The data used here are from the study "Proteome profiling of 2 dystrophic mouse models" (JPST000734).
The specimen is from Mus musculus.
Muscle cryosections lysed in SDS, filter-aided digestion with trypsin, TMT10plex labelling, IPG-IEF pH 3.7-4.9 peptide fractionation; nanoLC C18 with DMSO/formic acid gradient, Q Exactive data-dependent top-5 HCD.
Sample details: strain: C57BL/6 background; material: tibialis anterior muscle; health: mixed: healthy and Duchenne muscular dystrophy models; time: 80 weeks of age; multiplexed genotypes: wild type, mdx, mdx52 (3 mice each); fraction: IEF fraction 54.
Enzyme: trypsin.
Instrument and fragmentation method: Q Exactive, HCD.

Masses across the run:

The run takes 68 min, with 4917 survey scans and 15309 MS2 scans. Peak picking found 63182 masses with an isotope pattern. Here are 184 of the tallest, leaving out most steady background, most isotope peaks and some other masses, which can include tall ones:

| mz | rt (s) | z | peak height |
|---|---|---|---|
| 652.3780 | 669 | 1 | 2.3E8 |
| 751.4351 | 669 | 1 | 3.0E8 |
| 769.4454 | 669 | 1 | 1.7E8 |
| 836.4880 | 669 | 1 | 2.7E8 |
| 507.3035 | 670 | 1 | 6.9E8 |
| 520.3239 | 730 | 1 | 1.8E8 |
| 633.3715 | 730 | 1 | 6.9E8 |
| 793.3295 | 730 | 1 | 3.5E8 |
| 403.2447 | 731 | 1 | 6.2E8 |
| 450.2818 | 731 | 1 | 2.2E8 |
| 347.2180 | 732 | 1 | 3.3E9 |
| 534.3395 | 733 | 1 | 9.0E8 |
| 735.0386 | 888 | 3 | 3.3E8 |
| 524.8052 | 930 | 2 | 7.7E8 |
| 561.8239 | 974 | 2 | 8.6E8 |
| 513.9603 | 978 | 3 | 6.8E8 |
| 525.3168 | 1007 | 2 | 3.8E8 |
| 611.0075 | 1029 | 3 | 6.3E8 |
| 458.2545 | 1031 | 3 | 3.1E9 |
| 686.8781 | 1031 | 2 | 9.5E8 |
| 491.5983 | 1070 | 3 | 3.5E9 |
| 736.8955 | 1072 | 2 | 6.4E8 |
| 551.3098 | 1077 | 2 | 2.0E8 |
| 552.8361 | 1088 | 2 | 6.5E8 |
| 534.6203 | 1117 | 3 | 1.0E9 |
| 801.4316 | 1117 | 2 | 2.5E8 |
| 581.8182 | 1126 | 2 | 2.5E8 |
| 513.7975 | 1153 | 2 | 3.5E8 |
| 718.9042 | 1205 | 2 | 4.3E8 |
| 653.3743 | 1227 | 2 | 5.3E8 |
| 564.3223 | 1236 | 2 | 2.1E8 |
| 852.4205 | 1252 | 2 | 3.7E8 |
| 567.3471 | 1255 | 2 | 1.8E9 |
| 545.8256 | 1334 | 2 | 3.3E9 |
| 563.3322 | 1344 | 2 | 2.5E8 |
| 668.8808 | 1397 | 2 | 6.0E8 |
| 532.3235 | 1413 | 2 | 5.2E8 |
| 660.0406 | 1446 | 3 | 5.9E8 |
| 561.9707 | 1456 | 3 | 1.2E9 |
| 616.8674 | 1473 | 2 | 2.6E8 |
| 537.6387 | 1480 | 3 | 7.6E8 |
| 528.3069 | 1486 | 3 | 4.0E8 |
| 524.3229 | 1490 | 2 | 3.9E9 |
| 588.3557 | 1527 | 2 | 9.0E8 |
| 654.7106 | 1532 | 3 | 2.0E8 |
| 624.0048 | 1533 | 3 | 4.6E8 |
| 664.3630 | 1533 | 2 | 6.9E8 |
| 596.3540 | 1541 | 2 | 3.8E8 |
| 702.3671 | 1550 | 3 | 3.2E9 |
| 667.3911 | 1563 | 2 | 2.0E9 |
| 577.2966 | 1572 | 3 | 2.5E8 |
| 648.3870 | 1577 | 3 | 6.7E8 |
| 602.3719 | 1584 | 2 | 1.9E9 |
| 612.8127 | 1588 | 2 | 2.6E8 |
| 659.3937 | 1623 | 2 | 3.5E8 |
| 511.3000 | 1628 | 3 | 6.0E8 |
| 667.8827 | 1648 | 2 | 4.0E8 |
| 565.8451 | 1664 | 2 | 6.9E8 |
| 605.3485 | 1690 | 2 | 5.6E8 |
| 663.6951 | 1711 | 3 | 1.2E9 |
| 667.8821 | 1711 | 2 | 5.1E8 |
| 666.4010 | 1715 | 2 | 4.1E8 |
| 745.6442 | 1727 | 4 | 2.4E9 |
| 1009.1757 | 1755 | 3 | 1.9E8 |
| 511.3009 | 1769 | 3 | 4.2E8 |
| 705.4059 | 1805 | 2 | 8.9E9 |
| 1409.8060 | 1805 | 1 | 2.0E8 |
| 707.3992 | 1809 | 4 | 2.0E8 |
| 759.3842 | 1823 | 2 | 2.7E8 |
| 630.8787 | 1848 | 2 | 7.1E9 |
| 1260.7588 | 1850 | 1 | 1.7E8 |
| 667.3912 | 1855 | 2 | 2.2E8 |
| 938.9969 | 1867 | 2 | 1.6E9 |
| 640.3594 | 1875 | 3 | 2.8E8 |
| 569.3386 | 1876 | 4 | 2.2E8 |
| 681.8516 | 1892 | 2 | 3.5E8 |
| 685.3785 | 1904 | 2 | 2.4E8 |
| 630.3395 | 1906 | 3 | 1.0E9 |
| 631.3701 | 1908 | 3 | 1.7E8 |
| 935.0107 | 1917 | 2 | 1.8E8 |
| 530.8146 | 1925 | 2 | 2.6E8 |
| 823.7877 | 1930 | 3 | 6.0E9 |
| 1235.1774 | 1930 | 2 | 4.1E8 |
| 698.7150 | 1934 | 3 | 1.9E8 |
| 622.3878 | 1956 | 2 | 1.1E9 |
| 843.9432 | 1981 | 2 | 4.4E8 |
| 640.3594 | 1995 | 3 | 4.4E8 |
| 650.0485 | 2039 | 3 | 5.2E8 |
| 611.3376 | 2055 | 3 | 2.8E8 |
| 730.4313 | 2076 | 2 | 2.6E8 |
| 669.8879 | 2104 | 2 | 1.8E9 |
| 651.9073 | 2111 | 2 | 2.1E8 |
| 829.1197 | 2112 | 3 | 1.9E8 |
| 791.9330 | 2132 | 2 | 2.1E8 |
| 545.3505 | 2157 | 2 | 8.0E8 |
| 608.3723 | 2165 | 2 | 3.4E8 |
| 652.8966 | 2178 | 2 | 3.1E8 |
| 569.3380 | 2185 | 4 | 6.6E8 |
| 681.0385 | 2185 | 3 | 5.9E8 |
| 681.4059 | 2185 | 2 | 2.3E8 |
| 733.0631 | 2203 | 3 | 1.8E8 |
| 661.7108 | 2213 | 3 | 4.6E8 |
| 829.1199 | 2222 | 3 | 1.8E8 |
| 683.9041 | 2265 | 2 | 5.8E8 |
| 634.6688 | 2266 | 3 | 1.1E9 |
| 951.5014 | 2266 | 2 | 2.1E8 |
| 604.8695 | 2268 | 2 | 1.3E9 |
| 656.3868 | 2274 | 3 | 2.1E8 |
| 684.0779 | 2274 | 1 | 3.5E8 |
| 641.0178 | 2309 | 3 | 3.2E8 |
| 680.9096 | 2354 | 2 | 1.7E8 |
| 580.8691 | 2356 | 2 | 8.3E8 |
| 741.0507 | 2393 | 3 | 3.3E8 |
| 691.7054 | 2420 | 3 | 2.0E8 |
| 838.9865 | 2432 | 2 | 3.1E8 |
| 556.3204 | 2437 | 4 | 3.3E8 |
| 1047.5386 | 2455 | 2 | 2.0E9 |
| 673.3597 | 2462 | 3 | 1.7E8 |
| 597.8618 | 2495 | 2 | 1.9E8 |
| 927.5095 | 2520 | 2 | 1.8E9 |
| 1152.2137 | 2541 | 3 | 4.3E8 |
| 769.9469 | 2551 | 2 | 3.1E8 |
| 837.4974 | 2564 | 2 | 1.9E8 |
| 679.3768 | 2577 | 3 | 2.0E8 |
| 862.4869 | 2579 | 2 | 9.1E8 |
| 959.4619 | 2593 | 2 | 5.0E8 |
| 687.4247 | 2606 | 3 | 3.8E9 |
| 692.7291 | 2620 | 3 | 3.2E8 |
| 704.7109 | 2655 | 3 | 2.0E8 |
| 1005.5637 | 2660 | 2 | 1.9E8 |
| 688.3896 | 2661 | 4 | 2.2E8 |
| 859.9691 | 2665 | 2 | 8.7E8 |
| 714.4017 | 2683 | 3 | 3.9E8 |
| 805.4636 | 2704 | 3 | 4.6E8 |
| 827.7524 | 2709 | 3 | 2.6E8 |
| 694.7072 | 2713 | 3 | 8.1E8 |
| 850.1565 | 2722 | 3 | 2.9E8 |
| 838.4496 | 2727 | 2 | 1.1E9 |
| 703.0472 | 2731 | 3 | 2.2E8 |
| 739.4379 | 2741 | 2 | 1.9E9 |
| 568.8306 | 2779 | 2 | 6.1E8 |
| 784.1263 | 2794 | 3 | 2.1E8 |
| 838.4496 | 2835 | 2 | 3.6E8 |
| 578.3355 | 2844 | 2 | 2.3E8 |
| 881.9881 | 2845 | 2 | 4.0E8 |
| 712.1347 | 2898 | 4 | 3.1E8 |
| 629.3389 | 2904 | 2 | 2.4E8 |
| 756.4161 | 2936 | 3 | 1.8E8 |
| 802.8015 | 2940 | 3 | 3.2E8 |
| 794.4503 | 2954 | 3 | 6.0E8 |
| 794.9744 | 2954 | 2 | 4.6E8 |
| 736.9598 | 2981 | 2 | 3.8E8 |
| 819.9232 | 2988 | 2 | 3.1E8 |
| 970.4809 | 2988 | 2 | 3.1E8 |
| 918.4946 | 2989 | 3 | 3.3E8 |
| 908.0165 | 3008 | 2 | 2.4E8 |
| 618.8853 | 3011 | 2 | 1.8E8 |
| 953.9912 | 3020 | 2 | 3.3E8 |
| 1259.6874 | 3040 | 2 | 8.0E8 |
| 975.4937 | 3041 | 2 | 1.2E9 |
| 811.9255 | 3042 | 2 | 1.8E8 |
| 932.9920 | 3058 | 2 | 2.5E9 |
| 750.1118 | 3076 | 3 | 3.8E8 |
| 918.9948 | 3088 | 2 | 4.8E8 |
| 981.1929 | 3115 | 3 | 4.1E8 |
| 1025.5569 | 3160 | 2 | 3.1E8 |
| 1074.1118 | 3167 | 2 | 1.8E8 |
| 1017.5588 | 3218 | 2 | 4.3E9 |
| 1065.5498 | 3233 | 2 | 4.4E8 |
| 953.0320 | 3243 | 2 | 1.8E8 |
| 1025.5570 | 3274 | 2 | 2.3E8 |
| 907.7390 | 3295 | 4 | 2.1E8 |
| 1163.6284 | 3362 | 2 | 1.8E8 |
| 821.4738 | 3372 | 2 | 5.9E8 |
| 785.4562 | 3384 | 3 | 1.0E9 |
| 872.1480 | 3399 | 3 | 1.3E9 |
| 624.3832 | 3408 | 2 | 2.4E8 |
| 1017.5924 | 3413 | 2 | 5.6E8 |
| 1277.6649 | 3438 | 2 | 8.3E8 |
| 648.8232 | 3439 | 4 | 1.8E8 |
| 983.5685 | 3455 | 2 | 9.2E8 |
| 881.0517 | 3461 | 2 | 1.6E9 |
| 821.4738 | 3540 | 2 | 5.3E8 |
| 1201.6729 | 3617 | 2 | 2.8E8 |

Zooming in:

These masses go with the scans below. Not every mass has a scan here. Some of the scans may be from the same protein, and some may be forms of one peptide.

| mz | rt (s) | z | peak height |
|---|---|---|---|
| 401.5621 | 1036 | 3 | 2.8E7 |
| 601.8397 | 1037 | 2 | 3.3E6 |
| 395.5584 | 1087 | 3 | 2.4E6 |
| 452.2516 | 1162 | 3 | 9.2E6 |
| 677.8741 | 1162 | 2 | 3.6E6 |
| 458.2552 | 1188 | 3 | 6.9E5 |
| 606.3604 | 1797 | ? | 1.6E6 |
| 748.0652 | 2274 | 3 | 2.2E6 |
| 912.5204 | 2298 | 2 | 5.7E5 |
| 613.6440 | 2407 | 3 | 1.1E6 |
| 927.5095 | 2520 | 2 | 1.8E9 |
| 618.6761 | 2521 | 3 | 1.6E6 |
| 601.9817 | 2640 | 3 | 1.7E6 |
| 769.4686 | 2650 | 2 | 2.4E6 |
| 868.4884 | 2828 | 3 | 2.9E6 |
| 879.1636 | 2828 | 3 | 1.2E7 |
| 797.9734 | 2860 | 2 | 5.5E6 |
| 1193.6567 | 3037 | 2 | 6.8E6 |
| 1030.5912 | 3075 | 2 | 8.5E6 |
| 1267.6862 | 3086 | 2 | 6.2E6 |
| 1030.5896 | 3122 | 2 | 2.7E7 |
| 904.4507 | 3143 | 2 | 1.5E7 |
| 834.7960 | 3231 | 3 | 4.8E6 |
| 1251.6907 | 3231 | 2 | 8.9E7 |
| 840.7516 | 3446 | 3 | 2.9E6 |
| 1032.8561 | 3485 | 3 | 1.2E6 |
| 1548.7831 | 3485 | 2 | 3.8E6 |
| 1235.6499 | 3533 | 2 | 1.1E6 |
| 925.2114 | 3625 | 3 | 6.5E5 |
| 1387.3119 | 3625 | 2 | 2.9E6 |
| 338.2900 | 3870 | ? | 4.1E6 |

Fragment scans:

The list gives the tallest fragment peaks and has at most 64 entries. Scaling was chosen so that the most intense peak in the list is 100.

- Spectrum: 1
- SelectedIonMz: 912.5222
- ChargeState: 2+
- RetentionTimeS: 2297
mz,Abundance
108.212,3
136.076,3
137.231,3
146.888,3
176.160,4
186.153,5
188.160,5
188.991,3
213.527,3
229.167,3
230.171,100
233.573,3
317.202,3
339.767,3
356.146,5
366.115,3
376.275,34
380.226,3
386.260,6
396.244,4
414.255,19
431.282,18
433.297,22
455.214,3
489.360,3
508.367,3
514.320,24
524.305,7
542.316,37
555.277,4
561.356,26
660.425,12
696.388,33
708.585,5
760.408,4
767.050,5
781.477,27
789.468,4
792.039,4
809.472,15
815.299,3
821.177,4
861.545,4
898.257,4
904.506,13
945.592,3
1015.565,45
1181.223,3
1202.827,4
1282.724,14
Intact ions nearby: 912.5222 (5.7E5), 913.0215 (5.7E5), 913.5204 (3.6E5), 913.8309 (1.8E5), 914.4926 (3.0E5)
Best match: [TMT6plex]-PSQPGIPEEVGAGK[TMT6plex]
Probability: 99%
Marked peaks: 230.17 (intact tag), 1015.57 (y8), 542.32 (b3), 376.28 (y1), 696.39 (b5), 781.48 (a6), 561.36 (y4), 514.32 (a3), 433.30 (y2), 414.26 (b2), 809.47 (b6), 1282.72 (y11), 660.43 (y5), 524.31 (b3-H2O), 386.26 (a2), 356.15 (PEE internal), 789.47 (y6), 396.24 (b2-H2O), 455.21 (PEEV internal)

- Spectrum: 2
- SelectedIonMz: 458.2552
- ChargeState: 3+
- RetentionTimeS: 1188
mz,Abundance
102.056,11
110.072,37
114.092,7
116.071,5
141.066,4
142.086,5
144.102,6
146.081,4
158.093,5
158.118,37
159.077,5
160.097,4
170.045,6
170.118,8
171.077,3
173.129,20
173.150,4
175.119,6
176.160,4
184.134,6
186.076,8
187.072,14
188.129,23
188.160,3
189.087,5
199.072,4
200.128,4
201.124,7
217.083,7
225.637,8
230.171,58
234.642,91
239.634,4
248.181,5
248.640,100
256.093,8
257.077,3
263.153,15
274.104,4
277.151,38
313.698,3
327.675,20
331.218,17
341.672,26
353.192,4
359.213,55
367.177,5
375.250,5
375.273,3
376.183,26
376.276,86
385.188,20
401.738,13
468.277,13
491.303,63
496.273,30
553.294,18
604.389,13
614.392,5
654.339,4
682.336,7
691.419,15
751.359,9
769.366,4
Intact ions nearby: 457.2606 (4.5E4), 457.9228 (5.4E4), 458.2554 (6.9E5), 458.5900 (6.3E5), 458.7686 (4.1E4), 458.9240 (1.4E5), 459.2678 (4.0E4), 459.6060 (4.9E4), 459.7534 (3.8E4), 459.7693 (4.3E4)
Best match: [TMT6plex]-EHGESLDK[TMT6plex]
Probability: 99%
Marked peaks: 248.64 (b2^2), 376.28 (y1), 491.30 (y2), 230.17 (intact tag), 359.21 (b1), 277.15 (b3^2), 110.07 (immonium H), 496.27 (b2), 341.67 (b4^2), 376.18 (b5-H2O^2), 173.13 (SL-CO internal), 385.19 (b5^2), 553.29 (b3), 331.22 (a1), 691.42 (y4), 187.07 (GE internal), 604.39 (y3), 468.28 (a2), 102.06 (immonium E), 751.36 (b5-H2O), 256.09 (GES-H2O internal), 682.34 (b4), 217.08 (ES internal), 201.12 (SL internal), 159.08 (GE-CO internal), 189.09 (ES-CO internal), 274.10 (GES internal), 654.34 (a4), 199.07 (ES-H2O internal), 769.37 (b5), 239.63 (b2-H2O^2)

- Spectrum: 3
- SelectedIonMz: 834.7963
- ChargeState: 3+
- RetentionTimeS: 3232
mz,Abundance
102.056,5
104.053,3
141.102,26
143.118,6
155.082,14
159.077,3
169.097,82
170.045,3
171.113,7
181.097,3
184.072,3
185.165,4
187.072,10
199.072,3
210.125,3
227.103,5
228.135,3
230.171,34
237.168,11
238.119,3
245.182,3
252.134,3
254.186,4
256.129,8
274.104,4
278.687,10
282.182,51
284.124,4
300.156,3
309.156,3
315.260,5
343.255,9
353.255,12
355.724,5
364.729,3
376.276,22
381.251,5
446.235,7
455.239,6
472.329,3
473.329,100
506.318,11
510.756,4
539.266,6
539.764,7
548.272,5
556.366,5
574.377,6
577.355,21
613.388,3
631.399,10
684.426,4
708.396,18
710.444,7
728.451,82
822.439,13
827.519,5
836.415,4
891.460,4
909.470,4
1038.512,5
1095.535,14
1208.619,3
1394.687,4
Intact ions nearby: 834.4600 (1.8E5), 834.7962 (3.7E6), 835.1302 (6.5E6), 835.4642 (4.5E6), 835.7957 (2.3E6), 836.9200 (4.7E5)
Best match: [TMT6plex]-IYAMNSEGLGEPALVPGTPK[TMT6plex]
Probability: 99%
Marked peaks: 473.33 (y2), 169.10 (PA internal), 728.45 (y5), 282.18 (PAL internal), 230.17 (intact tag), 141.10 (PA-CO internal), 376.28 (y1), 577.36 (b3), 708.40 (b4), 1095.54 (b8), 155.08 (PG internal), 822.44 (b5), 506.32 (b2), 237.17 (y2^2), 631.40 (y4), 187.07 (EG internal), 278.69 (y3-H2O^2), 343.26 (b1), 256.13 (PGT internal), 710.44 (y5-H2O), 171.11 (GL internal), 143.12 (GL-CO internal), 574.38 (y3), 556.37 (y3-H2O), 1038.51 (b7), 827.52 (y6), 381.25 (PALV internal), 227.10 (EP internal), 102.06 (immonium E), 355.72 (y5-H2O^2), 315.26 (a1), 274.10 (SEG internal), 284.12 (GEP internal), 909.47 (b6), 891.46 (b6-H2O), 1394.69 (b11), 228.14 (GLG internal), 613.39 (y4-H2O), 159.08 (GT internal), 1208.62 (b9), 300.16 (EGL internal), 364.73 (y5^2), 104.05 (immonium M), 238.12 (PGT-H2O internal)

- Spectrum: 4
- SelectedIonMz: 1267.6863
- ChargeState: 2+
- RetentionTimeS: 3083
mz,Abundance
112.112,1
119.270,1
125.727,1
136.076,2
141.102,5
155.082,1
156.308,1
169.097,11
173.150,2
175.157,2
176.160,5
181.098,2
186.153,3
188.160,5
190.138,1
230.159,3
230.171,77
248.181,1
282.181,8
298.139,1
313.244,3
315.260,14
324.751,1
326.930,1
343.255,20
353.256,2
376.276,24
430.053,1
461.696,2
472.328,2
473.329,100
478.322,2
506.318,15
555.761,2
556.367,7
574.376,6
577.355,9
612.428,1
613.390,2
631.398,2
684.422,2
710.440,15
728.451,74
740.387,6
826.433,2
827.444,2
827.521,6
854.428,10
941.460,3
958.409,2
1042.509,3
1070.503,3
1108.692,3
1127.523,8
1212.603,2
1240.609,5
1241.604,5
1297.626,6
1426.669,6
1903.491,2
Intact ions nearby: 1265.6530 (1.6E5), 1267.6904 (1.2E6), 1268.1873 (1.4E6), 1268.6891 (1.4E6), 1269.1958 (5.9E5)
Compared with scan 3, this peptide measures about 31.99 Da heavier. The peaks in common include that scan's b2, b3, y1, y2, y3, y4, y5 and y6. Moved by the same mass: scan 3's b4 to 740.39, b5 to 854.43, b6 to 941.46, b7 to 1070.50, b8 to 1127.52.
Best match: [TMT6plex]-IYAM[Dioxidation]NSEGLGEPALVPGTPK[TMT6plex]
Probability: 90%
Marked peaks: 473.33 (y2), 230.17 (intact tag), 728.45 (y5), 376.28 (y1), 343.26 (b1), 710.44 (y5-H2O), 506.32 (b2), 315.26 (a1), 169.10 (PA internal), 854.43 (b5), 577.36 (b3), 1127.52 (b8), 282.18 (PAL internal), 556.37 (y3-H2O), 1426.67 (b11), 574.38 (y3), 740.39 (b4), 1297.63 (b10), 827.52 (y6), 141.10 (PA-CO internal), 1241.60 (b9 iso1), 1240.61 (b9), 1070.50 (b7), 941.46 (b6), 1042.51 (a7), 1108.69 (y9), 631.40 (y4), 136.08 (immonium Y), 826.43 (a5), 478.32 (a2), 613.39 (y4-H2O), 155.08 (PG internal), 298.14 (EPA internal)

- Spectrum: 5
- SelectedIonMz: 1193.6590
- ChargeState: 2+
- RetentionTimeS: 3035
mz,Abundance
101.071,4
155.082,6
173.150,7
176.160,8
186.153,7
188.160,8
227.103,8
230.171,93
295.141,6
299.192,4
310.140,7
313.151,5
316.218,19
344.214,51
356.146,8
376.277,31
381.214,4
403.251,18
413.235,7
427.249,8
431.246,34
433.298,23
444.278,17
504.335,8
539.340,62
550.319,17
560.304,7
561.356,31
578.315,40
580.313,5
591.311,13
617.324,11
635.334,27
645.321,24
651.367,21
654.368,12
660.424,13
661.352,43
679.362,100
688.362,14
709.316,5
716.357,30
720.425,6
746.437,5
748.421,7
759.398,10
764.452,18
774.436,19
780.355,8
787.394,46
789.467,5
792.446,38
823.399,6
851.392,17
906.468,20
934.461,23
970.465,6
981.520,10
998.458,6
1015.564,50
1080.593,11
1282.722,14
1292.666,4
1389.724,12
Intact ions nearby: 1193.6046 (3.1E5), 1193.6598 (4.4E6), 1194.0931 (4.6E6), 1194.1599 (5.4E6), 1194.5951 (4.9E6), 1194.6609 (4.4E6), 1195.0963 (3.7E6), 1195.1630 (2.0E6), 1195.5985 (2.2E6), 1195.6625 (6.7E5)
Against scan 1, this peptide measures about 562.27 Da heavier. Recurring here: scan 1's y1, y2, y4, y5, y6, y8 and y11.
Best match: [TMT6plex]-NSFTIPSQPGIPEEVGAGK[TMT6plex]
Probability: 99%
Marked peaks: 679.36 (b4), 230.17 (intact tag), 344.21 (b1), 1015.56 (y8), 661.35 (b4-H2O), 578.32 (b3), 792.45 (b5), 431.25 (b2), 376.28 (y1), 561.36 (y4), 433.30 (y2), 651.37 (a4), 774.44 (b5-H2O), 316.22 (a1), 764.45 (a5), 403.25 (a2), 550.32 (a3), 1282.72 (y11), 660.42 (y5), 504.34 (y3), 227.10 (PE internal), 356.15 (PEE internal), 560.30 (b3-H2O), 413.24 (b2-H2O), 155.08 (PG internal), 295.14 (PSQ-H2O internal), 789.47 (y6), 580.31 (PSQPGI internal), 313.15 (PSQ internal), 101.07 (immonium Q)

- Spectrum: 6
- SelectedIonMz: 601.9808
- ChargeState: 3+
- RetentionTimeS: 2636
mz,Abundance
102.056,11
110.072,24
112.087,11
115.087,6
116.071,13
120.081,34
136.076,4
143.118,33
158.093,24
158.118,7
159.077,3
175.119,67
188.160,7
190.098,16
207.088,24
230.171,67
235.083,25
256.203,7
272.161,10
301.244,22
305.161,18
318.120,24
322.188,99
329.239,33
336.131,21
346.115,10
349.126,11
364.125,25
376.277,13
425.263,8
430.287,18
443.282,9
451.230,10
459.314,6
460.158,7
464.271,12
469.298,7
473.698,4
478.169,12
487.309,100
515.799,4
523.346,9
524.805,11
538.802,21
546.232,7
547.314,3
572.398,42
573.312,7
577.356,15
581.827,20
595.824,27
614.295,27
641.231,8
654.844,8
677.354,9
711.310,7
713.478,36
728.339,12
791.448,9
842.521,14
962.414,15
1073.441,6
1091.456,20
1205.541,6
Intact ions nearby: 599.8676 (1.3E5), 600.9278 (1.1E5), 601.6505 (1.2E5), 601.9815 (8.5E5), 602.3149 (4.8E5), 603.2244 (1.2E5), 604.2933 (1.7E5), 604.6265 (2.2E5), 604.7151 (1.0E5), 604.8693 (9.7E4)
Best match: [TMT6plex]-VTGLLEN[Ammonia-loss]HNYEFR
Probability: 65%
Lower-ranked matches: [TMT6plex]-VTGLLENHN[Ammonia-loss]YEFR, probability 5%
Marked peaks (best match): 487.31 (b3), 322.19 (y2), 175.12 (y1), 230.17 (intact tag), 713.48 (b5), 120.08 (immonium F), 329.24 (b1), 595.82 (b9^2), 614.30 (y4), 235.08 (N[Ammonia-loss]H internal), 364.13 (EN[Ammonia-loss]H internal), 158.09 (y1-NH3), 207.09 (N[Ammonia-loss]H-CO internal), 110.07 (immonium H), 301.24 (a1), 538.80 (b8^2), 1091.46 (y8), 430.29 (b2), 305.16 (y2-NH3), 962.41 (y7), 842.52 (b6), 728.34 (y5), 478.17 (EN[Ammonia-loss]HN internal), 102.06 (immonium E), 112.09 (immonium R-NH3), 349.13 (N[Ammonia-loss]HN internal), 451.23 (y3), 346.12 (EN[Ammonia-loss]H-H2O internal), 272.16 (TGL internal), 677.35 (b10^2), 546.23 (y8^2), 469.30 (b3-H2O), 711.31 (y5-NH3), 459.31 (a3), 1073.44 (y8-H2O), 136.08 (immonium Y), 159.08 (TG internal)

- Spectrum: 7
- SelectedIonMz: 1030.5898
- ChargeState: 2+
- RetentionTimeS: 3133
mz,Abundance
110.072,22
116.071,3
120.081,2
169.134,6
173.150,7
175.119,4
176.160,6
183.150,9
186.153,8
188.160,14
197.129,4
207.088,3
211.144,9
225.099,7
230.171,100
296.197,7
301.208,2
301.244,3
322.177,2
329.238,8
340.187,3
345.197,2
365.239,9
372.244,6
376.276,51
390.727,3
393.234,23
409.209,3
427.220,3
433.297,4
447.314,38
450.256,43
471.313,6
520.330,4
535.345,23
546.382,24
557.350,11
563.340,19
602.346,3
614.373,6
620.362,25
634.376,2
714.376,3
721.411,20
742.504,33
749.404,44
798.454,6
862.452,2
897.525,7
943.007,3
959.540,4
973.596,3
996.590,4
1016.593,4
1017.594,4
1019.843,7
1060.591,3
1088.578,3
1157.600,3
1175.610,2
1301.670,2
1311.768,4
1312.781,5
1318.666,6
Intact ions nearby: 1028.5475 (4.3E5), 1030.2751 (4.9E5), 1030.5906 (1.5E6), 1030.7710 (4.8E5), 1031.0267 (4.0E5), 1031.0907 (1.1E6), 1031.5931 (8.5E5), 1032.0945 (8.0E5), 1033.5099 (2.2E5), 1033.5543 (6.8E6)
Best match: [TMT6plex]-YGIGEPLESE[Methyl]PVVAK[TMT6plex]
Probability: 90%
Marked peaks: 230.17 (intact tag), 376.28 (y1), 749.40 (b5), 450.26 (b2), 447.31 (y2), 742.50 (y5), 620.36 (b4), 546.38 (y3), 393.23 (b1), 535.35 (a3), 721.41 (a5), 563.34 (b3), 365.24 (a1), 211.14 (PL internal), 183.15 (PL-CO internal), 296.20 (PVV internal), 1318.67 (b10), 169.13 (PV-CO internal), 1312.78 (y10 iso1), 959.54 (b7), 1311.77 (y10), 197.13 (PV internal), 1088.58 (b8), 340.19 (EPL internal), 1060.59 (a8), 427.22 (PLES internal), 1157.60 (b9-H2O), 602.35 (b4-H2O), 1175.61 (b9), 322.18 (EPL-H2O internal)

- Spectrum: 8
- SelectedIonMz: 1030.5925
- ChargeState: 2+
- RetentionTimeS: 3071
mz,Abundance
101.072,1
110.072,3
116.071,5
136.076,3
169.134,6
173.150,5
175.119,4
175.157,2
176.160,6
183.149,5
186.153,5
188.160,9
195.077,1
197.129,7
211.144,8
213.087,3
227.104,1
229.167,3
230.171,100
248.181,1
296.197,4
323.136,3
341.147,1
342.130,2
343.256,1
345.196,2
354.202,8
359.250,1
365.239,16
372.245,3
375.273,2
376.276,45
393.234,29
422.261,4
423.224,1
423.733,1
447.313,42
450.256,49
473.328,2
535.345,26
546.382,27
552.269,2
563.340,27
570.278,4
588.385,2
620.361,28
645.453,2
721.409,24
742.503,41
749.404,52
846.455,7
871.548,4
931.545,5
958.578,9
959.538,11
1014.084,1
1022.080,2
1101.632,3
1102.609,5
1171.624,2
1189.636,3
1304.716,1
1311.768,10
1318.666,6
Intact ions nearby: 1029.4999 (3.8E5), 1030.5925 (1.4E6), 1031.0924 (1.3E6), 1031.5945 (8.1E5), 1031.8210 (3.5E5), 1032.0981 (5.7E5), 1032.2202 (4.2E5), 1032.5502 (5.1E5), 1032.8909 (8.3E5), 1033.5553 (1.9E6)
Same precursor as scan 7. A modification may sit on another residue here, which would move the fragments between the two sites. Shared peaks include that scan's b5, b7, b10, y1, y2, y3, y5 and y10.
Best match: [TMT6plex]-YGIGEPLE[Methyl]SEPVVAK[TMT6plex]
Probability: 90%
Marked peaks: 230.17 (intact tag), 749.40 (b5), 450.26 (b2), 376.28 (y1), 447.31 (y2), 742.50 (y5), 393.23 (b1), 620.36 (b4), 563.34 (b3), 546.38 (y3), 535.35 (a3), 721.41 (a5), 365.24 (a1), 959.54 (b7), 1311.77 (y10), 958.58 (y7), 211.14 (PL internal), 354.20 (PLE[Methyl] internal), 197.13 (PV internal), 846.46 (b6), 169.13 (PV-CO internal), 1318.67 (b10), 1102.61 (b8), 183.15 (PL-CO internal), 931.55 (a7), 296.20 (PVV internal), 570.28 (PLE[Methyl]SE internal), 422.26 (a2), 871.55 (y6), 1101.63 (y8), 136.08 (immonium Y), 1189.64 (b9), 1171.62 (b9-H2O), 1022.08 (precursor-NH3^2), 645.45 (y4), 227.10 (EP internal), 359.25 (y1-NH3)

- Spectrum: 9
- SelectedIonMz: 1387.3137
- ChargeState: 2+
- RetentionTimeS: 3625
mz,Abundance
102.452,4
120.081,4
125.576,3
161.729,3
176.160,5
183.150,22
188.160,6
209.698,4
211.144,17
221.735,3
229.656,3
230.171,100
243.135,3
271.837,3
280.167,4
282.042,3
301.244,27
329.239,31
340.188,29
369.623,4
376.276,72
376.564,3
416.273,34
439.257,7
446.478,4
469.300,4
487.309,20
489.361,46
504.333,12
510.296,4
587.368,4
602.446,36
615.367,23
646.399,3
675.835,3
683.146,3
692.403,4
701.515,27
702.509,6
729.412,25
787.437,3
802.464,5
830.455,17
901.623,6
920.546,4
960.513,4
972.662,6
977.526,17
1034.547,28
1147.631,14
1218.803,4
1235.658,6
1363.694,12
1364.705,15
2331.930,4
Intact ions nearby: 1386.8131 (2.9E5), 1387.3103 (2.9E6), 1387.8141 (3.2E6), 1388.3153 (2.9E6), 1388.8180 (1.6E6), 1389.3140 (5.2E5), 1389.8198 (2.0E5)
Best match: [TMT6plex]-VSAQNTFGISEPLEVASIVIIK[TMT6plex]
Probability: 99%
Marked peaks: 230.17 (intact tag), 376.28 (y1), 489.36 (y2), 602.45 (y3), 416.27 (b2), 329.24 (b1), 340.19 (EPL internal), 1034.55 (b8), 701.52 (y4), 301.24 (a1), 729.41 (b5), 615.37 (b4), 183.15 (PL-CO internal), 487.31 (b3), 830.46 (b6), 977.53 (b7), 211.14 (PL internal), 1364.71 (b11 iso1), 1147.63 (b9), 1363.69 (b11), 439.26 (PLEV internal), 901.62 (y6), 972.66 (y7), 802.46 (a6), 120.08 (immonium F), 587.37 (a4), 510.30 (PLEVA internal), 469.30 (b3-H2O), 243.14 (LE internal)

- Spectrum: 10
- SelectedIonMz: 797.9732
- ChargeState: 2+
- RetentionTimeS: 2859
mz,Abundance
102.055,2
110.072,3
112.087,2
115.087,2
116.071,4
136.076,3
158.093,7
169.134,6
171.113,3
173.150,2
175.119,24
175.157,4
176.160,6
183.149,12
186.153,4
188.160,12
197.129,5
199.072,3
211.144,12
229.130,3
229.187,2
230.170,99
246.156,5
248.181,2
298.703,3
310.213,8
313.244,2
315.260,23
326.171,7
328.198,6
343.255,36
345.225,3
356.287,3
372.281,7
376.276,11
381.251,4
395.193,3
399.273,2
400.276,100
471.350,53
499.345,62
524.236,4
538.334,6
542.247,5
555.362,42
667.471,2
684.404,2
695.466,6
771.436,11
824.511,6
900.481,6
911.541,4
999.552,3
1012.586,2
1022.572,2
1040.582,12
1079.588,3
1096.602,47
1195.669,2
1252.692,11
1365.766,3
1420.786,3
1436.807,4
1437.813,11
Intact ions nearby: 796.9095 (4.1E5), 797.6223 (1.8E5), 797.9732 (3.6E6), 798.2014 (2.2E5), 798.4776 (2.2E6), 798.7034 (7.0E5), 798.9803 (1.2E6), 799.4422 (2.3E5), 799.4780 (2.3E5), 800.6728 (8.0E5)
Best match: [TMT6plex]-LGVPVESEPIVAR
Probability: 99%
Marked peaks: 400.28 (b2), 230.17 (intact tag), 499.35 (b3), 471.35 (a3), 1096.60 (y10), 555.36 (y5), 343.26 (b1), 175.12 (y1), 315.26 (a1), 1040.58 (b8), 211.14 (PI internal), 183.15 (PI-CO internal), 771.44 (y7), 1252.69 (y12), 310.21 (PIV internal), 158.09 (y1-NH3), 326.17 (PVE internal), 372.28 (a2), 824.51 (b6), 328.20 (y3-NH3), 695.47 (b5), 169.13 (VP-CO internal), 538.33 (y5-NH3), 900.48 (y8), 197.13 (VP internal), 542.25 (PVESE internal), 246.16 (y2), 381.25 (PIVA internal), 911.54 (b7), 229.13 (y2-NH3), 345.23 (y3), 171.11 (VA internal), 999.55 (y9), 112.09 (immonium R-NH3), 1012.59 (a8), 1195.67 (y11), 667.47 (a5), 1022.57 (b8-H2O), 684.40 (y6), 102.06 (immonium E)

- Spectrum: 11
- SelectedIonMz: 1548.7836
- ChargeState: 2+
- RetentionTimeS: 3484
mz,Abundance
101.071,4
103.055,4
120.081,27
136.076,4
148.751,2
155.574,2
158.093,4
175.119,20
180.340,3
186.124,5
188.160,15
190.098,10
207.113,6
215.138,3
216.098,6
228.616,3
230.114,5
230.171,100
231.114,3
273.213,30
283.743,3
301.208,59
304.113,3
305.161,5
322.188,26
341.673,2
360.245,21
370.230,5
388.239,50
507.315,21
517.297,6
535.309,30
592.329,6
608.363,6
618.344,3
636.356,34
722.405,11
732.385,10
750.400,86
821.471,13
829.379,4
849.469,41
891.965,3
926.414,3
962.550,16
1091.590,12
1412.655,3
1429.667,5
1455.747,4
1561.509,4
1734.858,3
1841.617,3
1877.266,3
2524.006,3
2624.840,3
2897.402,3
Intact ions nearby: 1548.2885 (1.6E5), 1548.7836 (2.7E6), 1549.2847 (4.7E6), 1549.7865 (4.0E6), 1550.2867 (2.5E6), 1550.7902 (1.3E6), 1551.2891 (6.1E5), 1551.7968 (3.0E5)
Best match: [TMT6plex]-ASFTNVIETQFTVSGLTQNSQYEFR
Probability: 99%
Marked peaks: 230.17 (intact tag), 750.40 (b5), 301.21 (b1), 388.24 (b2), 849.47 (b6), 636.36 (b4), 273.21 (a1), 535.31 (b3), 120.08 (immonium F), 322.19 (y2), 507.32 (a3), 360.25 (a2), 175.12 (y1), 962.55 (b7), 821.47 (a6), 1091.59 (b8), 722.41 (a5), 732.39 (b5-H2O), 216.10 (TN internal), 517.30 (b3-H2O), 608.36 (a4), 305.16 (y2-NH3), 370.23 (b2-H2O), 230.11 (TQ internal), 1429.67 (y12), 101.07 (immonium Q), 136.08 (immonium Y), 829.38 (y6), 158.09 (y1-NH3), 618.34 (b4-H2O), 1412.66 (y12-NH3), 215.14 (LT internal)

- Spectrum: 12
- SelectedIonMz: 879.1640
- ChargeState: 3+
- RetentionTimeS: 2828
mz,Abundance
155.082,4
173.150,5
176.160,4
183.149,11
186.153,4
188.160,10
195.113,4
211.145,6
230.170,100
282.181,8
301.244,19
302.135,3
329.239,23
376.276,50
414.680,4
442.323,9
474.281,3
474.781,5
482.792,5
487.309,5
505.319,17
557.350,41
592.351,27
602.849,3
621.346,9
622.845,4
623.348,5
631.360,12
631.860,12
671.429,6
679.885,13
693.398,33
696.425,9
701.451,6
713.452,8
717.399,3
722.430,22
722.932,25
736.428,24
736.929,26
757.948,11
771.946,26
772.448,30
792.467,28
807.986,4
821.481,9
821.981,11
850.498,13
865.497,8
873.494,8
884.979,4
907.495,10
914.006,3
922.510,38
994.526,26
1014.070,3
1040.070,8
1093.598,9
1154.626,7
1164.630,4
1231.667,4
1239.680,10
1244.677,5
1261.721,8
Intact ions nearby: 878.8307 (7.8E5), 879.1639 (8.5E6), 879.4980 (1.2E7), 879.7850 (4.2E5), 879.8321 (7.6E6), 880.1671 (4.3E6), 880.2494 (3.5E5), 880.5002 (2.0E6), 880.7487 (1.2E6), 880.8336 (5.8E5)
Best match: [TMT6plex]-VLDRPGPPE[Methyl]GPLAVSDVTSEK[TMT6plex]
Probability: 85%
Marked peaks: 230.17 (intact tag), 376.28 (y1), 557.35 (b3), 922.51 (b16^2), 693.40 (y4), 772.45 (b13^2 iso1), 792.47 (y5), 592.35 (y3), 994.53 (y7), 736.93 (b12^2 iso1), 771.95 (b13^2), 736.43 (b12^2), 329.24 (b1), 301.24 (a1), 505.32 (y2), 679.89 (b11^2), 850.50 (b6-NH3), 631.86 (b10^2 iso1), 631.36 (b10^2), 183.15 (PL-CO internal), 821.98 (b14^2 iso1), 907.50 (y6), 442.32 (b2), 821.48 (b14^2), 1093.60 (y8), 696.43 (b4-NH3), 713.45 (b4), 1261.72 (b10), 873.49 (precursor-NH3^3), 1040.07 (y18^2), 282.18 (PLA internal), 211.15 (PL internal), 1244.68 (b10-NH3), 623.35 (b10-NH3^2 iso1), 487.31 (y2-H2O), 482.79 (b7^2), 155.08 (PG internal), 622.85 (b10-NH3^2), 195.11 (PP internal), 1164.63 (y9), 884.98 (y15^2), 914.01 (b16-NH3^2), 302.14 (VSD internal), 474.28 (b7-NH3^2), 602.85 (b9^2)

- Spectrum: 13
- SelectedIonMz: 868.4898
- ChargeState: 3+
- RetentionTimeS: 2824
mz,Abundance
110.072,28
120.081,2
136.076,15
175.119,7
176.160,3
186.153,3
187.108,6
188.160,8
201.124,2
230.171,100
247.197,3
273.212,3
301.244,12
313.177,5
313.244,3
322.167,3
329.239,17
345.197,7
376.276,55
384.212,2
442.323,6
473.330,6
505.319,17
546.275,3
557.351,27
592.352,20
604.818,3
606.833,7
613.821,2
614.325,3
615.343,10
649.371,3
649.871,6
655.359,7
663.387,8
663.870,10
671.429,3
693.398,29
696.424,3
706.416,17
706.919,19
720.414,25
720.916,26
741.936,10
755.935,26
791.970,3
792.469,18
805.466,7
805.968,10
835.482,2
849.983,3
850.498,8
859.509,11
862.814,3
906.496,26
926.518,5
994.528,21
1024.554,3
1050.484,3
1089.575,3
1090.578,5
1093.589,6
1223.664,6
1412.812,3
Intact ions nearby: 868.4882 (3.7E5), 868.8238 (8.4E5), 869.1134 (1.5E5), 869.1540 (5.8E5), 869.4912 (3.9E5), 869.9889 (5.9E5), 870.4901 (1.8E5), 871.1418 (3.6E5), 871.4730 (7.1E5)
Compared with scan 12, this peptide measures about 32.02 Da lighter. The peaks in common include that scan's b3, y1, y2, y3, y4, y5, y7 and y8. Shifted by that mass, divided by the ion's charge: scan 12's b10^2 to 615.34, b11^2 to 663.87, b12^2 to 720.41, b13^2 to 755.94, b14^2 to 805.47.
Best match: [TMT6plex]-VLDRPGPPE[Dehydrated]GPLAVSDVTSEK[TMT6plex]
Probability: 85%
Marked peaks: 230.17 (intact tag), 376.28 (y1), 693.40 (y4), 557.35 (b3), 755.94 (b13^2), 720.92 (b12^2 iso1), 906.50 (b16^2), 720.41 (b12^2), 994.53 (y7), 592.35 (y3), 792.47 (y5), 329.24 (b1), 505.32 (y2), 301.24 (a1), 663.87 (b11^2), 615.34 (b10^2), 805.97 (b14^2 iso1), 850.50 (b6-NH3), 805.47 (b14^2), 606.83 (b10-NH3^2), 655.36 (b11-NH3^2), 442.32 (b2), 187.11 (VS internal), 1093.59 (y8), 696.42 (b4-NH3), 862.81 (precursor-NH3^3), 201.12 (VT internal)

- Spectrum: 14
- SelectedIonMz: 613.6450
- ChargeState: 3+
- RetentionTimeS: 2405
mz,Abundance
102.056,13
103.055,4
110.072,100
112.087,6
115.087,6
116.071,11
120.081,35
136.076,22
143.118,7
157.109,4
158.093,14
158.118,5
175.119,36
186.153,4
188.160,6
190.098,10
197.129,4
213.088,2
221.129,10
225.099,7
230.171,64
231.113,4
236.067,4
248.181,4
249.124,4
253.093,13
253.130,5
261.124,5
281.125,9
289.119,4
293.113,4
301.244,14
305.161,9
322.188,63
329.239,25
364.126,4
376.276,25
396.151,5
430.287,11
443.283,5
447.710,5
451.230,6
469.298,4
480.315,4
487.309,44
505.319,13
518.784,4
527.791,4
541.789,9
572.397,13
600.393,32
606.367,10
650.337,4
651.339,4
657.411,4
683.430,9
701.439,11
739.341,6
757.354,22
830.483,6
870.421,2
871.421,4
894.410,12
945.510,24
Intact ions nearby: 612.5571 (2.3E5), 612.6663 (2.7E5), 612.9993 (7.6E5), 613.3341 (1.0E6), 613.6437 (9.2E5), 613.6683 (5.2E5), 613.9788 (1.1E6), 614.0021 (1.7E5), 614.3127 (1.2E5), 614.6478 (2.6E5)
Best match: [TMT6plex]-VTGLTEDHE[Methyl]YEFR
Probability: 85%
Marked peaks: 110.07 (immonium H), 230.17 (intact tag), 322.19 (y2), 487.31 (b3), 175.12 (y1), 120.08 (immonium F), 600.39 (b4), 329.24 (b1), 945.51 (b7), 136.08 (immonium Y), 757.35 (y5), 158.09 (y1-NH3), 301.24 (a1), 102.06 (immonium E), 253.09 (DH internal), 572.40 (a4), 894.41 (y6), 430.29 (b2), 701.44 (b5), 541.79 (b8^2), 281.13 (HE[Methyl] internal), 305.16 (y2-NH3), 683.43 (b5-H2O), 225.10 (DH-CO internal), 451.23 (y3), 112.09 (immonium R-NH3), 830.48 (b6), 739.34 (y5-H2O), 396.15 (DHE[Methyl] internal), 447.71 (y6^2), 253.13 (HE[Methyl]-CO internal), 469.30 (b3-H2O), 157.11 (y1-H2O), 293.11 (YE internal)

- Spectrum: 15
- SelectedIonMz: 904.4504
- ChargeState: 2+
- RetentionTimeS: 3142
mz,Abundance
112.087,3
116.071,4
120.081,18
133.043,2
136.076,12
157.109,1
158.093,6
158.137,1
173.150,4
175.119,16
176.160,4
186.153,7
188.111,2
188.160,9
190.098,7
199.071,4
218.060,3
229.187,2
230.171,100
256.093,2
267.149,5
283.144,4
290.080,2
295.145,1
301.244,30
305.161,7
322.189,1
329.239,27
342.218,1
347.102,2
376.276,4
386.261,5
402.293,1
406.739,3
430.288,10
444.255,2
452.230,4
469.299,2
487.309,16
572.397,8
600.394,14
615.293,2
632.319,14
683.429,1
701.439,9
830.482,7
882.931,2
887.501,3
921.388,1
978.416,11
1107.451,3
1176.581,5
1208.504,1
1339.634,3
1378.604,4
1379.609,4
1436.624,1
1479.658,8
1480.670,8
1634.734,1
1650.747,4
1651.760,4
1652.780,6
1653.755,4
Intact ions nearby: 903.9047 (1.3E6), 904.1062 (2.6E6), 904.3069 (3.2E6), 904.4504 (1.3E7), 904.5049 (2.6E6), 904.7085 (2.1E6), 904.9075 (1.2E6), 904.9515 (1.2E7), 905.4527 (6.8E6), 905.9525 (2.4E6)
Best match: [TMT6plex]-VTGLTEGC[Carbamidomethyl]EYFFR
Probability: 99%
Marked peaks: 230.17 (intact tag), 301.24 (a1), 329.24 (b1), 120.08 (immonium F), 487.31 (b3), 175.12 (y1), 600.39 (b4), 632.32 (y4), 136.08 (immonium Y), 978.42 (y7), 430.29 (b2), 701.44 (b5), 572.40 (a4), 1479.66 (y12), 1480.67 (y12 iso1), 305.16 (y2-NH3), 830.48 (b6), 158.09 (y1-NH3), 267.15 (FF-CO internal), 1176.58 (b9), 1379.61 (y11 iso1), 452.23 (y3-NH3), 1378.60 (y11), 887.50 (b7), 112.09 (immonium R-NH3), 218.06 (GC[Carbamidomethyl] internal), 1107.45 (y8), 1339.63 (b10), 469.30 (b3-H2O), 347.10 (EGC[Carbamidomethyl] internal), 133.04 (immonium C(cam)), 290.08 (C[Carbamidomethyl]E internal), 615.29 (y4-NH3), 683.43 (b5-H2O), 1208.50 (y9), 322.19 (y2), 402.29 (a2), 295.15 (FF internal), 921.39 (y6), 157.11 (y1-H2O)

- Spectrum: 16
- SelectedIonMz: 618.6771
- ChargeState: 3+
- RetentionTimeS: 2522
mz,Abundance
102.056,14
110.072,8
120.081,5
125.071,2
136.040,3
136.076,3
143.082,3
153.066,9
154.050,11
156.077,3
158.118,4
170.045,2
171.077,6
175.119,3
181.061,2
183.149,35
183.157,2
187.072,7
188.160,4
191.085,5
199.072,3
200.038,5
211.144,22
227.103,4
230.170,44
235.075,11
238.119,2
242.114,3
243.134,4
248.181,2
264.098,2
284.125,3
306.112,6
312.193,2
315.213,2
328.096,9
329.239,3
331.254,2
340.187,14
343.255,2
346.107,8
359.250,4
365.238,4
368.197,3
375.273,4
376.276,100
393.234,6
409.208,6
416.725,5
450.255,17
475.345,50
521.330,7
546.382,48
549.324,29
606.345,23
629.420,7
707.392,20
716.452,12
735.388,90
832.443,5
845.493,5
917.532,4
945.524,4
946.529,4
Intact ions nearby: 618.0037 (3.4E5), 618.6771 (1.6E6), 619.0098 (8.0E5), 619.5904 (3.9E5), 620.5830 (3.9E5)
Best match: [TMT6plex]-YGVGEPLESM[Oxidation]AVK[TMT6plex]
Probability: 99%
Marked peaks: 376.28 (y1), 735.39 (b5), 475.35 (y2), 546.38 (y3), 230.17 (intact tag), 183.15 (PL-CO internal), 549.32 (b3), 606.35 (b4), 211.14 (PL internal), 707.39 (a5), 450.26 (b2), 340.19 (EPL internal), 102.06 (immonium E), 716.45 (y5-CH4SO), 235.08 (SM[Oxidation] internal), 521.33 (a3), 187.07 (GE internal), 629.42 (y4-CH4SO), 306.11 (SM[Oxidation]A internal), 393.23 (b1), 845.49 (y6-CH4SO), 832.44 (b6), 365.24 (a1), 946.53 (b7 iso1), 945.52 (b7), 243.13 (LE internal), 917.53 (a7), 227.10 (EP internal), 359.25 (y1-NH3), 284.13 (GEP internal), 136.08 (immonium Y)

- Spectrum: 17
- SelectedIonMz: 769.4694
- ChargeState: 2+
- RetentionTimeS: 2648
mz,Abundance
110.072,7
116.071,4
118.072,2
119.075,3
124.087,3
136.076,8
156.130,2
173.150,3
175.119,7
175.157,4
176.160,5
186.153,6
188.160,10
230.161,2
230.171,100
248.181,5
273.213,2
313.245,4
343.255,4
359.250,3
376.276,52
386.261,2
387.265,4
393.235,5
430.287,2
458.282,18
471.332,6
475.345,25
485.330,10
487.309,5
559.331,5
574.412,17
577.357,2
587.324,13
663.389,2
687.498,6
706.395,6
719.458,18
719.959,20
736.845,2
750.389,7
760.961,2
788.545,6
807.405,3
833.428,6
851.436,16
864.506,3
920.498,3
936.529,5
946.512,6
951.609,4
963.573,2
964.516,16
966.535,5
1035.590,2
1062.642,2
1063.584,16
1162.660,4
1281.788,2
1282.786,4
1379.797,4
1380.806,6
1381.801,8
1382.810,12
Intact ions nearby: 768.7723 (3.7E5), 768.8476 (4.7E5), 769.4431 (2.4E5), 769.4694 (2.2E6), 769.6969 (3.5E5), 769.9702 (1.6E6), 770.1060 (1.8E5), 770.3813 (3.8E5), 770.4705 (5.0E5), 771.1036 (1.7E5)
Best match: [TMT6plex]-K[Succinyl]EYTIVVK[TMT6plex]
Probability: 90%
Marked peaks: 230.17 (intact tag), 376.28 (y1), 475.35 (y2), 458.28 (b1), 574.41 (y3), 964.52 (b5), 851.44 (b4), 1063.58 (b6), 587.32 (b2), 136.08 (immonium Y), 750.39 (b3), 687.50 (y4), 788.55 (y5), 946.51 (b5-H2O), 833.43 (b4-H2O), 936.53 (a5), 559.33 (a2), 1162.66 (b7), 951.61 (y6), 359.25 (y1-NH3), 1035.59 (a6), 1062.64 (y7-H2O), 760.96 (precursor-NH3^2), 430.29 (a1), 386.26 (y5-NH3^2)

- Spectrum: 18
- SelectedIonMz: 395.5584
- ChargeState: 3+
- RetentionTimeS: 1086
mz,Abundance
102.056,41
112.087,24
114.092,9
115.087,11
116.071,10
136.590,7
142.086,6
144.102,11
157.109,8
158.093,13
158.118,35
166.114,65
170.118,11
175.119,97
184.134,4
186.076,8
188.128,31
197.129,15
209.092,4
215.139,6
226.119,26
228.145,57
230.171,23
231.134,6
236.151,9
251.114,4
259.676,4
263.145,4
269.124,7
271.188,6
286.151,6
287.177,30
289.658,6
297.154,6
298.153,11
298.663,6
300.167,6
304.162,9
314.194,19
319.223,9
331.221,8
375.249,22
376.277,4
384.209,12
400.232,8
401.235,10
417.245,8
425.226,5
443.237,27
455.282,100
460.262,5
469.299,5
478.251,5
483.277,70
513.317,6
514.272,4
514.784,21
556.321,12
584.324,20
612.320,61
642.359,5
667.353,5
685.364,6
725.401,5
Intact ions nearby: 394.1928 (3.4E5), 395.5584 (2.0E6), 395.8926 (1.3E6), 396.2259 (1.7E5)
Best match: [TMT6plex]-D[Dehydrated]GVEIERR
Probability: 90%
Marked peaks: 455.28 (a3), 175.12 (y1), 483.28 (b3), 166.11 (y2^2), 612.32 (b4), 102.06 (immonium E), 287.18 (y4^2), 443.24 (y3-NH3), 112.09 (immonium R-NH3), 230.17 (intact tag), 584.32 (a4), 314.19 (y2-NH3), 158.09 (y1-NH3), 556.32 (y4-NH3), 384.21 (b2), 401.24 (y6^2), 157.11 (y1-H2O), 331.22 (y2), 685.36 (y5-NH3), 286.15 (ER internal), 725.40 (b5), 460.26 (y3)

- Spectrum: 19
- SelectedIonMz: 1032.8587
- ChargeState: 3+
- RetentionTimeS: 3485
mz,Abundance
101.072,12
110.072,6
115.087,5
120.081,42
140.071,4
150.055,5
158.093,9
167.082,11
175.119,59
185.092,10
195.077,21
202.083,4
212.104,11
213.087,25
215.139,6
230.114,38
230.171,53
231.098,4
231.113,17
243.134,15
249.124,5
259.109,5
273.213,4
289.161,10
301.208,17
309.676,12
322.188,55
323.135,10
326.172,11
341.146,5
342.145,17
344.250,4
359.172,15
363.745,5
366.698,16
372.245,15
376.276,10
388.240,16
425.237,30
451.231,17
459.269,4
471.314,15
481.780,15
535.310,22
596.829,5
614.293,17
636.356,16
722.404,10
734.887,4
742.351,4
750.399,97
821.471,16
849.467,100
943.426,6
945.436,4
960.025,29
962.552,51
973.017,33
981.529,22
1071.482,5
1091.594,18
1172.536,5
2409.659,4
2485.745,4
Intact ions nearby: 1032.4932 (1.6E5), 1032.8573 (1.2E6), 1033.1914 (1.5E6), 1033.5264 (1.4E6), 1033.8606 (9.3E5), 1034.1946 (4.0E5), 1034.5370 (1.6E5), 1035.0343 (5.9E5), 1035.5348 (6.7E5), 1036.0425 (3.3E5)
The same neutral mass as scan 11, at another charge and at about the same time. Recurring here: that scan's b3, b4, b5, b6, b7, b8, y1 and y2.
Best match: [TMT6plex]-ASFTNVIETQFTVSGLTQNSQYEFR
Probability: 99%
Marked peaks: 849.47 (b6), 750.40 (b5), 175.12 (y1), 322.19 (y2), 230.17 (intact tag), 962.55 (b7), 120.08 (immonium F), 230.11 (TQ internal), 213.09 (ET-H2O internal), 535.31 (b3), 1091.59 (b8), 301.21 (b1), 614.29 (y4), 451.23 (y3), 231.11 (FT-H2O internal), 636.36 (b4), 821.47 (a6), 388.24 (b2), 243.13 (IE internal), 101.07 (immonium Q), 212.10 (TQ-H2O internal), 722.40 (a5), 158.09 (y1-NH3), 943.43 (y7), 215.14 (LT internal), 249.12 (FT internal), 1071.48 (y8), 1172.54 (y9), 742.35 (y5), 231.10 (ET internal), 273.21 (a1), 202.08 (NS internal)

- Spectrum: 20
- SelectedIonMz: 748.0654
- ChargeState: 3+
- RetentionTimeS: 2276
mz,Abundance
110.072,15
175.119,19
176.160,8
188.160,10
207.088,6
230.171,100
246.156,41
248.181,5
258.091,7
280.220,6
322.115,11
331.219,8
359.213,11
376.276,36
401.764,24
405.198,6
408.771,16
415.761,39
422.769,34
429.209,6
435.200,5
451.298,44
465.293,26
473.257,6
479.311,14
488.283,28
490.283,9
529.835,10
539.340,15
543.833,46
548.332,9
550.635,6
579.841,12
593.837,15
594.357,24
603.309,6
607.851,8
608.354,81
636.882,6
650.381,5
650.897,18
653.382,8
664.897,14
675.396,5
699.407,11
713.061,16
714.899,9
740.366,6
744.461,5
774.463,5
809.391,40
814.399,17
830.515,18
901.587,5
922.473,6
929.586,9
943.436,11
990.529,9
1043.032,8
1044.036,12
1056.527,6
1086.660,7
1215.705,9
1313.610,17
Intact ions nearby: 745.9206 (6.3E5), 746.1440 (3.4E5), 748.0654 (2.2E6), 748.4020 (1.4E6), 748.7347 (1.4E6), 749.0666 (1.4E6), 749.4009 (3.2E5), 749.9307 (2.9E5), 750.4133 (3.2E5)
Best match: [TMT6plex]-ENK[TMT6plex]VPC[Carbamidomethyl]LEC[Carbamidomethyl]N[Deamidated]YK[TMT6plex]
Probability: 99%
Marked peaks: 230.17 (intact tag), 415.76 (b3^2), 376.28 (y1), 465.29 (b4^2), 830.52 (b3), 1313.61 (y8), 814.40 (y4), 539.34 (y2), 593.84 (b6^2), 359.21 (b1), 943.44 (y5), 714.90 (b8^2), 929.59 (b4), 331.22 (a1), 1056.53 (y6), 473.26 (b2), 901.59 (a4), 650.38 (b7^2)

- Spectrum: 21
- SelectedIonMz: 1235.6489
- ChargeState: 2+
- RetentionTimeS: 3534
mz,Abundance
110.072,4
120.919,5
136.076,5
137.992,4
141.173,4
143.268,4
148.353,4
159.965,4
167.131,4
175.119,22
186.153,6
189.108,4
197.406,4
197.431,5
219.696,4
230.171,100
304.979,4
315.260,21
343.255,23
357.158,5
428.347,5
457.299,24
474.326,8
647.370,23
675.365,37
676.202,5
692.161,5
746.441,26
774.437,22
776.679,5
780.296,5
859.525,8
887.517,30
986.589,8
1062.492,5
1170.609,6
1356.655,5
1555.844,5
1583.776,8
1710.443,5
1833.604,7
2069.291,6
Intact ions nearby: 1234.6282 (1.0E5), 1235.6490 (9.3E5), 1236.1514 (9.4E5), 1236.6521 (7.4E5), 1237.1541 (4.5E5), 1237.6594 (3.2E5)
Best match: [TMT6plex]-LNW[Dioxidation]VIVEGEC[Carbamidomethyl]LTASYVVTR
Probability: 40%
Marked peaks: 230.17 (intact tag), 675.37 (b3), 887.52 (b5), 746.44 (a4), 457.30 (b2), 343.26 (b1), 647.37 (a3), 774.44 (b4), 175.12 (y1), 315.26 (a1), 859.53 (a5), 986.59 (b6), 1583.78 (y14), 136.08 (immonium Y)

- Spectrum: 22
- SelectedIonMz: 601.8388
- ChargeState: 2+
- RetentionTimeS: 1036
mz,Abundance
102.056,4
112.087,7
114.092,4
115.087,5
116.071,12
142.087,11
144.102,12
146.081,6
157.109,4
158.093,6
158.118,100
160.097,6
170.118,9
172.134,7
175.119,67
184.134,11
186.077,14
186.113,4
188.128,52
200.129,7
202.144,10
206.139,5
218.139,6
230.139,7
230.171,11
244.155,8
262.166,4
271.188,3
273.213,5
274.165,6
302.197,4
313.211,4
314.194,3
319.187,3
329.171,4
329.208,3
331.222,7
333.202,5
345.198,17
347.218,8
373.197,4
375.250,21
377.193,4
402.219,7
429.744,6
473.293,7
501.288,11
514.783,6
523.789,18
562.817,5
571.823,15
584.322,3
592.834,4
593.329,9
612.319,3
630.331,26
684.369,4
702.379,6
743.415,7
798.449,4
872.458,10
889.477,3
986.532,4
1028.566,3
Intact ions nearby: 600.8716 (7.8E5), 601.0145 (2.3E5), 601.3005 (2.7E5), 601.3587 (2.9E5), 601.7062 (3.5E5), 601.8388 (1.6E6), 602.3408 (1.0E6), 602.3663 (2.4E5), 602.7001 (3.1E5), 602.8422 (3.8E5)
Against scan 18, this peptide measures about 18.01 Da heavier. Shared peaks include scan 18's y1 and y2. Shifted by that mass: that scan's b2 to 402.22, b3 to 501.29, b4 to 630.33, b5 to 743.42.
Best match: [TMT6plex]-DGVEIERR
Probability: 99%
Marked peaks: 175.12 (y1), 630.33 (b4), 345.20 (b1), 230.17 (intact tag), 501.29 (b3), 872.46 (b6), 593.33 (precursor-NH3^2), 743.42 (b5), 112.09 (immonium R-NH3), 331.22 (y2), 473.29 (a3), 402.22 (b2), 429.74 (y7^2), 158.09 (y1-NH3), 514.78 (b7^2), 157.11 (y1-H2O), 313.21 (y2-H2O), 592.83 (precursor-H2O^2), 102.06 (immonium E), 314.19 (y2-NH3), 612.32 (b4-H2O), 1028.57 (b7)

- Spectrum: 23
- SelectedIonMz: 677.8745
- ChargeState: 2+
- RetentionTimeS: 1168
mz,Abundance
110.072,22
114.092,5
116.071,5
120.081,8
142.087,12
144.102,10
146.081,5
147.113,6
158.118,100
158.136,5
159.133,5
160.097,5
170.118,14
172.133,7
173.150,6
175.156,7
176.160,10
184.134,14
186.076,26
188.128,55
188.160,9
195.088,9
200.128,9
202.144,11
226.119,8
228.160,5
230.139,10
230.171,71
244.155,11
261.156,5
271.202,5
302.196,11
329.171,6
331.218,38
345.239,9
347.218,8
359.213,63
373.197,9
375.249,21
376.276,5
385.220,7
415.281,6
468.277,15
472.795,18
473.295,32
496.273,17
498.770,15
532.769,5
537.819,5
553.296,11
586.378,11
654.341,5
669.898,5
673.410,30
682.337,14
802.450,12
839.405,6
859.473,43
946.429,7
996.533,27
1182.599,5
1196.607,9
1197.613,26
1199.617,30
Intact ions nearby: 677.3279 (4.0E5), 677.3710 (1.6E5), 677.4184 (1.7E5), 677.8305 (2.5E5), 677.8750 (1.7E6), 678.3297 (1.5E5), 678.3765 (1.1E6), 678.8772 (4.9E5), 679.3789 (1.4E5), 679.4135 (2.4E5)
Relative to scan 2, the neutral mass is about 18.01 Da lighter. Recurring here: scan 2's b1, b2, b3, b4 and y1. Shifted by that mass: scan 2's y2 to 473.30, y3 to 586.38, y4 to 673.41.
Best match: [TMT6plex]-EHGESLD[Dehydrated]K[TMT6plex]
Probability: 90%
Marked peaks: 230.17 (intact tag), 359.21 (b1), 859.47 (y6), 331.22 (a1), 473.30 (y2), 673.41 (y4), 996.53 (y7), 110.07 (immonium H), 496.27 (b2), 498.77 (y7^2), 468.28 (a2), 682.34 (b4), 802.45 (y5), 553.30 (b3), 586.38 (y3), 654.34 (a4), 376.28 (y1)

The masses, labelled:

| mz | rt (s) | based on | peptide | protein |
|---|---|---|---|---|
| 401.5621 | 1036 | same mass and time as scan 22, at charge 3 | [TMT6plex]-DGVEIERR | Ttn |
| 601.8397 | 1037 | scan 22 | [TMT6plex]-DGVEIERR | Ttn |
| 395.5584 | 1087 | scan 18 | [TMT6plex]-D[Dehydrated]GVEIERR | Ttn |
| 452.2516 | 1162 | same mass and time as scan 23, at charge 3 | [TMT6plex]-EHGESLD[Dehydrated]K[TMT6plex] | Ttn |
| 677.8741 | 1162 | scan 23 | [TMT6plex]-EHGESLD[Dehydrated]K[TMT6plex] | Ttn |
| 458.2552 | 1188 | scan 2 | [TMT6plex]-EHGESLDK[TMT6plex] | Ttn |
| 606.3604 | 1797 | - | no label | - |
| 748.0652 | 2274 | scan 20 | [TMT6plex]-ENK[TMT6plex]VPC[Carbamidomethyl]LEC[Carbamidomethyl]N[Deamidated]YK[TMT6plex] | Ttn |
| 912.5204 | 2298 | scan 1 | [TMT6plex]-PSQPGIPEEVGAGK[TMT6plex] | Ttn |
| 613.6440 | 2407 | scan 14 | [TMT6plex]-VTGLTEDHE[Methyl]YEFR | Ttn |
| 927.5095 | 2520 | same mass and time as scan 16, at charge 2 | [TMT6plex]-YGVGEPLESM[Oxidation]AVK[TMT6plex] | Ttn |
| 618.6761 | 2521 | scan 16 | [TMT6plex]-YGVGEPLESM[Oxidation]AVK[TMT6plex] | Ttn |
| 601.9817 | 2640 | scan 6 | [TMT6plex]-VTGLLEN[Ammonia-loss]HNYEFR (uncertain) | Ttn, if the peptide is right |
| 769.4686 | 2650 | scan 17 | [TMT6plex]-K[Succinyl]EYTIVVK[TMT6plex] | Ttn |
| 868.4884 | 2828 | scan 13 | [TMT6plex]-VLDRPGPPE[Dehydrated]GPLAVSDVTSEK[TMT6plex] | Ttn |
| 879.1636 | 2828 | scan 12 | [TMT6plex]-VLDRPGPPE[Methyl]GPLAVSDVTSEK[TMT6plex] | Ttn |
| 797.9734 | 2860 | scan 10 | [TMT6plex]-LGVPVESEPIVAR | Ttn |
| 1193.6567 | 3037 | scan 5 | [TMT6plex]-NSFTIPSQPGIPEEVGAGK[TMT6plex] | Ttn |
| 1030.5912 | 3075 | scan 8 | [TMT6plex]-YGIGEPLE[Methyl]SEPVVAK[TMT6plex] | Ttn |
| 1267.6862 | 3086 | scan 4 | [TMT6plex]-IYAM[Dioxidation]NSEGLGEPALVPGTPK[TMT6plex] | Ttn |
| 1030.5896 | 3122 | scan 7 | [TMT6plex]-YGIGEPLESE[Methyl]PVVAK[TMT6plex] | Ttn |
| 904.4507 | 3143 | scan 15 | [TMT6plex]-VTGLTEGC[Carbamidomethyl]EYFFR | Ttn |
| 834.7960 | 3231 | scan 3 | [TMT6plex]-IYAMNSEGLGEPALVPGTPK[TMT6plex] | Ttn |
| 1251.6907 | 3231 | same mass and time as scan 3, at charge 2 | [TMT6plex]-IYAMNSEGLGEPALVPGTPK[TMT6plex] | Ttn |
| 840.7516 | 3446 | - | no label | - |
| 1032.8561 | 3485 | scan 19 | [TMT6plex]-ASFTNVIETQFTVSGLTQNSQYEFR | Ttn |
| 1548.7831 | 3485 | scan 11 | [TMT6plex]-ASFTNVIETQFTVSGLTQNSQYEFR | Ttn |
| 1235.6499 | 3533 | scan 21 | [TMT6plex]-LNW[Dioxidation]VIVEGEC[Carbamidomethyl]LTASYVVTR (only a guess) | Ttn, if the peptide is right |
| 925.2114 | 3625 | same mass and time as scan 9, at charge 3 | [TMT6plex]-VSAQNTFGISEPLEVASIVIIK[TMT6plex] | Ttn |
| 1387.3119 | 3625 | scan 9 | [TMT6plex]-VSAQNTFGISEPLEVASIVIIK[TMT6plex] | Ttn |
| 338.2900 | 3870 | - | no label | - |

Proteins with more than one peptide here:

- Scans 1, 2, 3, 4, 5, 7, 8, 9, 10, 11, 12, 13, 14, 15, 16, 17, 18, 19, 20, 22 and 23: 15 peptides of Titin (Ttn, A2ASS6). These scans cover residues 21564-21571, 22717-22729, 23340-23360, 23620-23639, 23686-23693, 25669-25681, 27752-27764, 28606-28630, 28835-28849, 29784-29791, 30679-30690, 31011-31042 and 32587-32608 of its 35213 residues. Scans 6 and 21 may belong here too.